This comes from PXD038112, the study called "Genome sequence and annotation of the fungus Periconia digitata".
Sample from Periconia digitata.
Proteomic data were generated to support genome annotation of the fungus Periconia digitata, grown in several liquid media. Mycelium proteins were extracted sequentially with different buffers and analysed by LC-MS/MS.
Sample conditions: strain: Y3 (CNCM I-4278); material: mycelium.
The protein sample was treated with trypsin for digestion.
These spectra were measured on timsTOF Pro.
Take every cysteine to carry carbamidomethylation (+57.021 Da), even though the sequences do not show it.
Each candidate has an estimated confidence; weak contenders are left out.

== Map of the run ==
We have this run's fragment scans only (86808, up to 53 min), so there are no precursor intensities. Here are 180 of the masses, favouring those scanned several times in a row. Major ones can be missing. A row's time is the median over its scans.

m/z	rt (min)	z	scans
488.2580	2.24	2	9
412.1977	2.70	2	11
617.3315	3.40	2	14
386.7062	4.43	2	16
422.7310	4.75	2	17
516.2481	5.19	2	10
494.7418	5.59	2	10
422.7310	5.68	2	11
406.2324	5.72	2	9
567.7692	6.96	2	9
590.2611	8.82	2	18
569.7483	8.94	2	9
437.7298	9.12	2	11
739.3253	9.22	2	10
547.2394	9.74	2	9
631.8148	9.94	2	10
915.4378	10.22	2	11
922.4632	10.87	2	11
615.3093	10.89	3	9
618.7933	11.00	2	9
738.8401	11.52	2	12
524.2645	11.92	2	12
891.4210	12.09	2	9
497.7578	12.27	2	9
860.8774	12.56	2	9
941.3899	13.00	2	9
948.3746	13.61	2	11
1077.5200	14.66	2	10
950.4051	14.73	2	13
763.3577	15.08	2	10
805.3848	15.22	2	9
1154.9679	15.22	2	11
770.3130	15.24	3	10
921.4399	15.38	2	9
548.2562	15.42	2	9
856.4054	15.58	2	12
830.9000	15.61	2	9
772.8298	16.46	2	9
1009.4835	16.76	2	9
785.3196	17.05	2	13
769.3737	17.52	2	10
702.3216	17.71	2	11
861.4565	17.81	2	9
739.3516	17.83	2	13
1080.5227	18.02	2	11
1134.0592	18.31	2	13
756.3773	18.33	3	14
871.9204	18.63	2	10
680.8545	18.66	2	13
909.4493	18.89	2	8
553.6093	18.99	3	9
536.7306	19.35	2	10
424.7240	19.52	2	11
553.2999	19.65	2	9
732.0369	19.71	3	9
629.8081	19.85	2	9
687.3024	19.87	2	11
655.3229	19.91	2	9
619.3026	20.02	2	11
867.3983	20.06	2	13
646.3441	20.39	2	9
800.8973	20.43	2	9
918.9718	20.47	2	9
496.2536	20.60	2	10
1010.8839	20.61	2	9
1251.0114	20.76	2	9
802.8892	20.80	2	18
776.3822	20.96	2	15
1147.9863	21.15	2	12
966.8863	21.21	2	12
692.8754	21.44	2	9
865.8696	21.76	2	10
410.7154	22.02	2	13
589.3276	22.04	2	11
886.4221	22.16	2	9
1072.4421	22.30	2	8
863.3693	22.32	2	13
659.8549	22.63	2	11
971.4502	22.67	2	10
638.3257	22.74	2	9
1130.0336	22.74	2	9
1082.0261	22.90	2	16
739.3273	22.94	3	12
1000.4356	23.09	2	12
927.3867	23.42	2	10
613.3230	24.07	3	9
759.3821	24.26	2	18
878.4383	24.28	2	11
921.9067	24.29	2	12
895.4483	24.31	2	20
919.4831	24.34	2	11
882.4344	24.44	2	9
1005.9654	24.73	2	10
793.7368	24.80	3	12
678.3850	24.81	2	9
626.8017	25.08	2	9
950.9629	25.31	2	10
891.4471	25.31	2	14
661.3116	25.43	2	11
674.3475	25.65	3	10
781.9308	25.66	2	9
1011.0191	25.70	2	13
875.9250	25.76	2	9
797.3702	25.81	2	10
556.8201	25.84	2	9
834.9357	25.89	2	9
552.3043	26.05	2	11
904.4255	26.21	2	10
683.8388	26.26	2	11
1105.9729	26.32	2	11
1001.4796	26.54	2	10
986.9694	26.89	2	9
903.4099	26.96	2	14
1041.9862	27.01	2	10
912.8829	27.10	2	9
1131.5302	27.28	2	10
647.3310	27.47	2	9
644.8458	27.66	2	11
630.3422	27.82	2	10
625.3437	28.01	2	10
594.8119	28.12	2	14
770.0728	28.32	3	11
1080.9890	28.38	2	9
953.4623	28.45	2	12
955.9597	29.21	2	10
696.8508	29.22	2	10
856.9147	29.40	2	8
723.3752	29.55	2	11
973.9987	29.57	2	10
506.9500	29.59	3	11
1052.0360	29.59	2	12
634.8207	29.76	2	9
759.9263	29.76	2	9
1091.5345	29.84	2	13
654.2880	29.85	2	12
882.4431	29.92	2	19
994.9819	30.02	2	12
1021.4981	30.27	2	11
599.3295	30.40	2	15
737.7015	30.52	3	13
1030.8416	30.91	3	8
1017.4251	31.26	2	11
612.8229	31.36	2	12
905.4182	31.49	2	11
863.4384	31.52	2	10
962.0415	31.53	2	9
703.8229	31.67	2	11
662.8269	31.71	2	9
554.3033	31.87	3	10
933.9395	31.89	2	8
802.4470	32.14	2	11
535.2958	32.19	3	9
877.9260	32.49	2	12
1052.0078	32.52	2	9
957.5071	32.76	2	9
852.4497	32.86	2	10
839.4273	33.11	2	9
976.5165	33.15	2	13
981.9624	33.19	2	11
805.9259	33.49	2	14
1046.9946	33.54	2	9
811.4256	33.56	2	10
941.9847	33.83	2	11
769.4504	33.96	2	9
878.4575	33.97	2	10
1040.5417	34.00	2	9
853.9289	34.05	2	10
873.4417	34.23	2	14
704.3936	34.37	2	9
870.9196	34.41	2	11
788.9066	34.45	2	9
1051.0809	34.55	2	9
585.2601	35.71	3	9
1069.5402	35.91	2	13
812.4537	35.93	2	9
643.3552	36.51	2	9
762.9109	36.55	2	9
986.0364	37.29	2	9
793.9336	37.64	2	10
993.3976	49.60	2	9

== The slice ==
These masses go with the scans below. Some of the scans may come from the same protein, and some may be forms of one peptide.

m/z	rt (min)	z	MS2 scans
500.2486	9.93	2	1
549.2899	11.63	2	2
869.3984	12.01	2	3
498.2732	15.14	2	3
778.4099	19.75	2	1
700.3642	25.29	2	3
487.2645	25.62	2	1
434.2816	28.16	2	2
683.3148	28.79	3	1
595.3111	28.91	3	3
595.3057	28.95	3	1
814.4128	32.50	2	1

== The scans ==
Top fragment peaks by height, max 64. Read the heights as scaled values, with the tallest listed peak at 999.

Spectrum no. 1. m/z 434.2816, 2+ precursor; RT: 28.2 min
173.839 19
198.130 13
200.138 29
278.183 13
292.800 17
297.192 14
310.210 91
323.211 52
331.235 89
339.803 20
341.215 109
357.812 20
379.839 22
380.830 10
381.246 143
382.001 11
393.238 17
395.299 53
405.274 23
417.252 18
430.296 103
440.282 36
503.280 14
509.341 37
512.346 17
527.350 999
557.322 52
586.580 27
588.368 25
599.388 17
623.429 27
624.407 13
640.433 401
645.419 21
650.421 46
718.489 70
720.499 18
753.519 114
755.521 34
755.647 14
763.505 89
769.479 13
Ions assigned: nothing assigned
Leading candidate: no peptide assigned

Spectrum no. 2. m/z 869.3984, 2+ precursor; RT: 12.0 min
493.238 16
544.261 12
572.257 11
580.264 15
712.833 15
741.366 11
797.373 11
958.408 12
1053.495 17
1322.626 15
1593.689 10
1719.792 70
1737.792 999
Ions assigned: {"y(4)": 493.24, "y(13)": 1322.63, "b(7)": 572.26, "b(11)": 958.41}
Leading candidate: AGGETGVNNSATVSSMQK, probability 60%
Protein: Membrane insertase YidC/Oxa/ALB C-terminal domain-containing protein (PDIGIT_LOCUS2629, A0A9W4U493), if the peptide is right

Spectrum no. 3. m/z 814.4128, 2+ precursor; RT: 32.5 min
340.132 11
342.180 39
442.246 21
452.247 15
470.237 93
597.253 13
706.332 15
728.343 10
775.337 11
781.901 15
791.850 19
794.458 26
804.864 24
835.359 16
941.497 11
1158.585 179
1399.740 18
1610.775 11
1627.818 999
Ions assigned: {"y(6)": 706.33, "y(7) +E": 835.36, "y(10) +PLL": 1158.59, "y(12) +LQ": 1399.74, "b(3) +PML": 342.18, "b(4) +Q": 470.24, "a(4)": 442.25, "precursor": 1627.82}
Leading candidate: PMLQPLLEETEEAK, probability 90%
Protein: Membrane insertase YidC/Oxa/ALB C-terminal domain-containing protein (PDIGIT_LOCUS2629, A0A9W4U493)

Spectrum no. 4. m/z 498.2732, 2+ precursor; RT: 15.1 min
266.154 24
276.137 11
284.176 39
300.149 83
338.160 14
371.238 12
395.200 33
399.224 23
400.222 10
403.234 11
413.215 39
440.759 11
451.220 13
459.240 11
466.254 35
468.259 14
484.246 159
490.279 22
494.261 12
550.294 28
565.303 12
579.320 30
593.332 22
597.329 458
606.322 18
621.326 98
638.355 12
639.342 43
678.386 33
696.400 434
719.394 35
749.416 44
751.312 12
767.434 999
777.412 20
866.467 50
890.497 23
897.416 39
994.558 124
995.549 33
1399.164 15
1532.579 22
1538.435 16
Ions assigned: {"y(2) +HK": 284.18, "y(3) +E": 413.22, "y(4) +A": 484.25, "y(5) +I": 597.33, "y(6) +V": 696.40, "y(7) +A": 767.43, "y(8)^2 +I": 440.76, "b(3) +DIA": 300.15, "b(4) +V": 399.22, "y(3)-H2O": 395.20, "y(5)-H2O": 579.32, "y(6)-H2O": 678.39, "y(7)-H2O": 749.42, "precursor": 995.55}
Leading candidate: DIAVIAEHK, probability 99%
Protein: Membrane insertase YidC/Oxa/ALB C-terminal domain-containing protein (PDIGIT_LOCUS2629, A0A9W4U493)

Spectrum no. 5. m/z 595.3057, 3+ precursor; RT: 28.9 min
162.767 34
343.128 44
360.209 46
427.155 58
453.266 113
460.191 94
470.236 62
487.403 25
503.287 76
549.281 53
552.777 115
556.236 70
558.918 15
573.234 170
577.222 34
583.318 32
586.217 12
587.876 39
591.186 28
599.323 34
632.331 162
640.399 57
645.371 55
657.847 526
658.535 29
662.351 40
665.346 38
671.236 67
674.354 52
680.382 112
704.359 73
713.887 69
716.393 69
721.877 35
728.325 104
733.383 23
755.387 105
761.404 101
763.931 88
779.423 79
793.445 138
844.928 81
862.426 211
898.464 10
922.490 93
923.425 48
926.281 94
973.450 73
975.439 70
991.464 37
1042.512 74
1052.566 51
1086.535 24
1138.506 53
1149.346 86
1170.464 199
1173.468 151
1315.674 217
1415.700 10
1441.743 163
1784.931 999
Relative to scan 3, this peptide measures about 156.08 Da heavier. Recurring here: that scan's b(4). Moved by the same mass: that scan's y(6) to 862.43 (y(7) here), y(7) to 991.46 (y(8) here).
Ions assigned: {"y(4)": 503.29, "y(5) +E": 632.33, "y(6) +T": 733.38, "y(7) +E": 862.43, "y(8) +E": 991.46, "y(9)^2 +L": 552.78, "y(11)^2 +PL": 657.85, "y(12)^2 +Q": 721.88, "b(4)": 470.24, "b(6) +PL": 680.38, "b(7) +L": 793.45, "b(8) +E": 922.49, "y(8)-H2O": 973.45, "y(9)-H2O": 1086.54, "b(5)-H2O": 549.28, "int PLLE": 453.27}
Leading candidate: PMLQPLLEETEEAKR, probability 99%
Protein: Membrane insertase YidC/Oxa/ALB C-terminal domain-containing protein (PDIGIT_LOCUS2629, A0A9W4U493)

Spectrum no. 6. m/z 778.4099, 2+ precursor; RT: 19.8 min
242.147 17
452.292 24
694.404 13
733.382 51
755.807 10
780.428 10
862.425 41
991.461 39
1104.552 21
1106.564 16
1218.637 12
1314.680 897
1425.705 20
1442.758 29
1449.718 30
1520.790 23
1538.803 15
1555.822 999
Compared with scan 5, this peptide measures about 228.09 Da lighter. Recurring here: scan 5's y(6), y(7) and y(8). Moved by the same mass: that scan's b(4) to 242.15 (b(2) here), b(6) to 452.29 (b(4) here), b(8) to 694.40 (b(6) here).
Ions assigned: {"y(6)": 733.38, "y(7) +E": 862.43, "y(8) +E": 991.46, "y(9) +L": 1104.55, "y(11) +PL": 1314.68, "y(12) +Q": 1442.76, "b(2) +LQ": 242.15, "b(4) +PL": 452.29, "b(6) +LE": 694.40, "y(12)-NH3": 1425.71, "precursor": 1555.82}
Leading candidate: LQPLLEETEEAKR, probability 99%
Protein: Membrane insertase YidC/Oxa/ALB C-terminal domain-containing protein (PDIGIT_LOCUS2629, A0A9W4U493)

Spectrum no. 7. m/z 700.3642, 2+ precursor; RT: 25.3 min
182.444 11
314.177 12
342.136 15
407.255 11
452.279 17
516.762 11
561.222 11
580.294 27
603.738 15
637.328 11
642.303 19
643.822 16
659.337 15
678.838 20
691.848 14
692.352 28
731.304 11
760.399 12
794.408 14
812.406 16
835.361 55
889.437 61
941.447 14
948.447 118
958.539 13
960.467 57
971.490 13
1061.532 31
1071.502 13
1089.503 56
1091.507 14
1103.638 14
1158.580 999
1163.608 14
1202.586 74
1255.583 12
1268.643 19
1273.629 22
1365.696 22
Relative to scan 6, the neutral mass is about 156.09 Da lighter. Shifted by that mass: that scan's y(8) to 835.36 (y(7) here), y(9) to 948.45 (y(8) here), y(11) to 1158.58 (y(10) here).
Ions assigned: {"y(7)": 835.36, "y(8) +L": 948.45, "y(9) +L": 1061.53, "y(10) +P": 1158.58, "y(11)^2 +Q": 643.82, "b(4)": 452.28, "precursor-NH3^2": 691.85}
Leading candidate: LQPLLEETEEAK, probability 90%
Protein: Membrane insertase YidC/Oxa/ALB C-terminal domain-containing protein (PDIGIT_LOCUS2629, A0A9W4U493)

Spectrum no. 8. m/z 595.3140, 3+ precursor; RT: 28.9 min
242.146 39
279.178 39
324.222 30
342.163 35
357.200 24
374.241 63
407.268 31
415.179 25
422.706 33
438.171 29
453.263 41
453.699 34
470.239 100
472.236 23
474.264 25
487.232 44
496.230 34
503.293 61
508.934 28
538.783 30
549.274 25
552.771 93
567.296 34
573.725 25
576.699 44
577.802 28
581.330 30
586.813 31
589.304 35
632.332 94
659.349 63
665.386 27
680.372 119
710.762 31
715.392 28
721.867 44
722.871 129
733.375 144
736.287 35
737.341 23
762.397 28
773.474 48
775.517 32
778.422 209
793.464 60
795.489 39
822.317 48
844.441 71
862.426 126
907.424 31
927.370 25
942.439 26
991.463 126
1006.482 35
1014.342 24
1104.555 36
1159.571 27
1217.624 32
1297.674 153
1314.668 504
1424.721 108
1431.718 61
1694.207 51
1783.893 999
The same precursor as scan 5 and at about the same time. The peaks in common include scan 5's b(6), y(4), y(5), y(6), y(7), y(8), y(9)^2 and y(12)^2.
Ions assigned: {"y(3) +AKR": 374.24, "y(4) +E": 503.29, "y(5) +E": 632.33, "y(6) +T": 733.38, "y(7) +E": 862.43, "y(8) +E": 991.46, "y(8)^2": 496.23, "y(9) +L": 1104.56, "y(9)^2": 552.77, "y(10) +L": 1217.62, "y(11) +P": 1314.67, "y(12)^2 +Q": 721.87, "y(13)^2 +L": 778.42, "b(4)": 470.24, "b(5) +P": 567.30, "b(6) +L": 680.37, "b(7) +L": 793.46, "y(7)-H2O^2": 422.71, "y(8)-H2O^2": 487.23, "y(11)-NH3": 1297.67, "y(12)-H2O": 1424.72, "b(5)-H2O": 549.27, "precursor-H2O^3": 589.30, "int LQ": 242.15}
Leading candidate: PMLQPLLEETEEAKR, probability 99%
Protein: Membrane insertase YidC/Oxa/ALB C-terminal domain-containing protein (PDIGIT_LOCUS2629, A0A9W4U493)

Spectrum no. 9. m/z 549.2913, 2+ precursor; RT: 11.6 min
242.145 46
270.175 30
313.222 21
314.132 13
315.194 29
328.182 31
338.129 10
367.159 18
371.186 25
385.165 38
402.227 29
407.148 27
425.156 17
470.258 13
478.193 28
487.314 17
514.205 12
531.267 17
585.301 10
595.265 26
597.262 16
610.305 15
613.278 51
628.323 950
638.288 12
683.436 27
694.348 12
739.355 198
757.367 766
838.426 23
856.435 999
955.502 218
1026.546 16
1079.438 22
Ions assigned: {"y(4)": 402.23, "y(5) +E": 531.27, "y(6) +P": 628.32, "y(7) +E": 757.37, "y(8) +V": 856.44, "y(9) +V": 955.50, "y(10) +A": 1026.55, "b(3) +AAV": 242.15, "b(5) +VE": 470.26, "y(6)-H2O": 610.31, "y(7)-H2O": 739.36, "y(8)-H2O": 838.43, "int PES": 314.13, "int VVE": 328.18}
Leading candidate: AAVVEPESAPK, probability 99%
Protein: Membrane insertase YidC/Oxa/ALB C-terminal domain-containing protein (PDIGIT_LOCUS2629, A0A9W4U493)

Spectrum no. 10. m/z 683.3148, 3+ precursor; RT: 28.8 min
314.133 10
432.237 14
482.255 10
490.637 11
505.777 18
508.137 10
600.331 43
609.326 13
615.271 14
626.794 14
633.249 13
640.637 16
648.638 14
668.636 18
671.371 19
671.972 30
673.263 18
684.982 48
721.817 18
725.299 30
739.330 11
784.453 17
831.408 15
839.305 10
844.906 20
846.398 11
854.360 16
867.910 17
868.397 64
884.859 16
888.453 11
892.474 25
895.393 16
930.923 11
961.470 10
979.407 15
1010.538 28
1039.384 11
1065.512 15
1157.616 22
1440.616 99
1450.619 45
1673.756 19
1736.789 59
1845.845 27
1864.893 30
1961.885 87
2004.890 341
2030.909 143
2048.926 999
Ions assigned: nothing assigned
Leading candidate: no confident match

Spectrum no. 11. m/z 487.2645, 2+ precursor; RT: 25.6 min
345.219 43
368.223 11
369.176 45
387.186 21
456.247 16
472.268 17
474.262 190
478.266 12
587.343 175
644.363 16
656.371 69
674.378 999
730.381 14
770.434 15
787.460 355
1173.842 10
Ions assigned: {"y(3) +GLR": 345.22, "y(4) +E": 474.26, "y(5) +L": 587.34, "y(6) +S": 674.38, "y(7) +I": 787.46, "b(4)": 387.19, "y(4)-H2O": 456.25, "y(6)-H2O": 656.37, "y(7)-NH3": 770.43, "b(4)-H2O": 369.18, "precursor-H2O^2": 478.27}
Leading candidate: GEISLEGLR, probability 99%
Protein: Membrane insertase YidC/Oxa/ALB C-terminal domain-containing protein (PDIGIT_LOCUS2629, A0A9W4U493)

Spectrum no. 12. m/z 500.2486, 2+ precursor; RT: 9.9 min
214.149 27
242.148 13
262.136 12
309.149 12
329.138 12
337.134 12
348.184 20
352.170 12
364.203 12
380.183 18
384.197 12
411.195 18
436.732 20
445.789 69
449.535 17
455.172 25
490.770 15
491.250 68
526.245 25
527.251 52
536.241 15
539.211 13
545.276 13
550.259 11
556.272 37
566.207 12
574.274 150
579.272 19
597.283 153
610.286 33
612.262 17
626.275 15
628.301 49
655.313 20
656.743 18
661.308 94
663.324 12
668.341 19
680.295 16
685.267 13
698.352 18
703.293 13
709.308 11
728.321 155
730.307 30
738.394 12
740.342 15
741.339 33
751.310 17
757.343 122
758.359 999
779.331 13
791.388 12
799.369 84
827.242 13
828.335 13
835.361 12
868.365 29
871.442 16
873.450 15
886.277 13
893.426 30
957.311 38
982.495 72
Ions assigned: {"y(3) +SNK": 348.18, "y(5) +PE": 574.27, "y(6) +S": 661.31, "y(7) +P": 758.36, "y(8) +L": 871.44, "b(2) +QL": 242.15, "y(5)-H2O": 556.27, "y(7)-H2O": 740.34, "y(7)-NH3": 741.34, "precursor-H2O^2": 491.25}
Leading candidate: QLPSPESNK, probability 75%
Protein: Membrane insertase YidC/Oxa/ALB C-terminal domain-containing protein (PDIGIT_LOCUS2629, A0A9W4U493), if the peptide is right

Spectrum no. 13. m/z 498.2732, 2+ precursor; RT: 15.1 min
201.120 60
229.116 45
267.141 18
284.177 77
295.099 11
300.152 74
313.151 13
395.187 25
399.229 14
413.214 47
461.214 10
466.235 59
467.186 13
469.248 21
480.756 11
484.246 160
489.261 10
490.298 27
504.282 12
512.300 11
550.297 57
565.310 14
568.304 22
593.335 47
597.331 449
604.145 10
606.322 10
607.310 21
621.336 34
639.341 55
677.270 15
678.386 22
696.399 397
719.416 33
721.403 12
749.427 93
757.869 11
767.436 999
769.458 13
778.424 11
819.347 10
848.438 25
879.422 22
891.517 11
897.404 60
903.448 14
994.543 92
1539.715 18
The same precursor as scan 4 and at about the same time. Shared peaks include that scan's b(3), b(4), y(2), y(3), y(4), y(5), y(6) and y(7).
Ions assigned: {"y(2) +HK": 284.18, "y(3) +E": 413.21, "y(4) +A": 484.25, "y(5) +I": 597.33, "y(6) +V": 696.40, "y(7) +A": 767.44, "b(2) +DI": 229.12, "b(3) +A": 300.15, "b(4) +V": 399.23, "b(5) +I": 512.30, "y(2)-NH3": 267.14, "y(4)-H2O": 466.24, "y(6)-H2O": 678.39, "y(7)-H2O": 749.43, "a(2)": 201.12}
Leading candidate: DIAVIAEHK, probability 99%
Protein: Membrane insertase YidC/Oxa/ALB C-terminal domain-containing protein (PDIGIT_LOCUS2629, A0A9W4U493)

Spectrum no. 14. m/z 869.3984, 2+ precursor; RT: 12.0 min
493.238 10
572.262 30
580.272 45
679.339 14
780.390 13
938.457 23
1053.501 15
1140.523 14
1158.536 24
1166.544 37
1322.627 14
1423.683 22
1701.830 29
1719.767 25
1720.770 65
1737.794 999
Ions assigned: {"y(4)": 493.24, "y(5) +S": 580.27, "y(6) +V": 679.34, "y(7) +T": 780.39, "y(9) +SA": 938.46, "y(11) +NN": 1166.54, "y(13) +GV": 1322.63, "y(14) +T": 1423.68, "b(7)": 572.26, "b(13)": 1158.54, "b(13)-H2O": 1140.52, "precursor": 1737.79}
Leading candidate: AGGETGVNNSATVSSMQK, probability 90%
Protein: Membrane insertase YidC/Oxa/ALB C-terminal domain-containing protein (PDIGIT_LOCUS2629, A0A9W4U493)

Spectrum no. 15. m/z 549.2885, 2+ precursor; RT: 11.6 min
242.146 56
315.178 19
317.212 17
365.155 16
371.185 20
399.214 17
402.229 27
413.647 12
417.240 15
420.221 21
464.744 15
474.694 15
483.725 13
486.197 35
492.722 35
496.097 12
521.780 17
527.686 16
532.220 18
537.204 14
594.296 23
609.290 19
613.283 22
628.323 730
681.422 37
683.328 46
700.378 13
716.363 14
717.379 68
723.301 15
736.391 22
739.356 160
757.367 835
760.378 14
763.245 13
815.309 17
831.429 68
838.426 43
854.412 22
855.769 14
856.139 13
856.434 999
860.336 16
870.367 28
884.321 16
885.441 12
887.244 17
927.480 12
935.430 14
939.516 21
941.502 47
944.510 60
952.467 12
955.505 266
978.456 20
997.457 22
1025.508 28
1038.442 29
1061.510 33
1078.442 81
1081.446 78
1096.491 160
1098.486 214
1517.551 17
Same precursor as scan 9 and at about the same time. The peaks in common include that scan's b(3), y(4), y(6), y(7), y(8) and y(9).
Ions assigned: {"y(4)": 402.23, "y(6) +PE": 628.32, "y(7) +E": 757.37, "y(8) +V": 856.43, "y(9) +V": 955.51, "b(3) +AAV": 242.15, "b(9)": 854.41, "y(7)-H2O": 739.36, "y(8)-H2O": 838.43}
Leading candidate: AAVVEPESAPK, probability 99%
Protein: Membrane insertase YidC/Oxa/ALB C-terminal domain-containing protein (PDIGIT_LOCUS2629, A0A9W4U493)

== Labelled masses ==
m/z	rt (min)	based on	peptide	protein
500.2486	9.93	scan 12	QLPSPESNK (uncertain)	Membrane insertase YidC/Oxa/ALB C-terminal domain-containing protein (A0A9W4U493), if the peptide is right
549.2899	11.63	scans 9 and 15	AAVVEPESAPK	Membrane insertase YidC/Oxa/ALB C-terminal domain-containing protein (A0A9W4U493)
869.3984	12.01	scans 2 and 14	AGGETGVNNSATVSSMQK	Membrane insertase YidC/Oxa/ALB C-terminal domain-containing protein (A0A9W4U493)
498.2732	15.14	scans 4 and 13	DIAVIAEHK	Membrane insertase YidC/Oxa/ALB C-terminal domain-containing protein (A0A9W4U493)
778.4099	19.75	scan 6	LQPLLEETEEAKR	Membrane insertase YidC/Oxa/ALB C-terminal domain-containing protein (A0A9W4U493)
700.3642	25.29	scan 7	LQPLLEETEEAK	Membrane insertase YidC/Oxa/ALB C-terminal domain-containing protein (A0A9W4U493)
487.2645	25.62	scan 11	GEISLEGLR	Membrane insertase YidC/Oxa/ALB C-terminal domain-containing protein (A0A9W4U493)
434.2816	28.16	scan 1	unknown	-
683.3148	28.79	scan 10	unknown	-
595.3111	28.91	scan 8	PMLQPLLEETEEAKR	Membrane insertase YidC/Oxa/ALB C-terminal domain-containing protein (A0A9W4U493)
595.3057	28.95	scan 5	PMLQPLLEETEEAKR	Membrane insertase YidC/Oxa/ALB C-terminal domain-containing protein (A0A9W4U493)
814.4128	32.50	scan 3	PMLQPLLEETEEAK	Membrane insertase YidC/Oxa/ALB C-terminal domain-containing protein (A0A9W4U493)

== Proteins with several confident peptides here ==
- Scans 3, 4, 5, 6, 7, 8, 9, 11, 13, 14 and 15: 8 peptides of Membrane insertase YidC/Oxa/ALB C-terminal domain-containing protein (PDIGIT_LOCUS2629, A0A9W4U493). These scans cover residues 136-146, 241-255, 346-363, 431-439 and 564-572 of its 595 residues. Scans 2 and 12 may belong here too.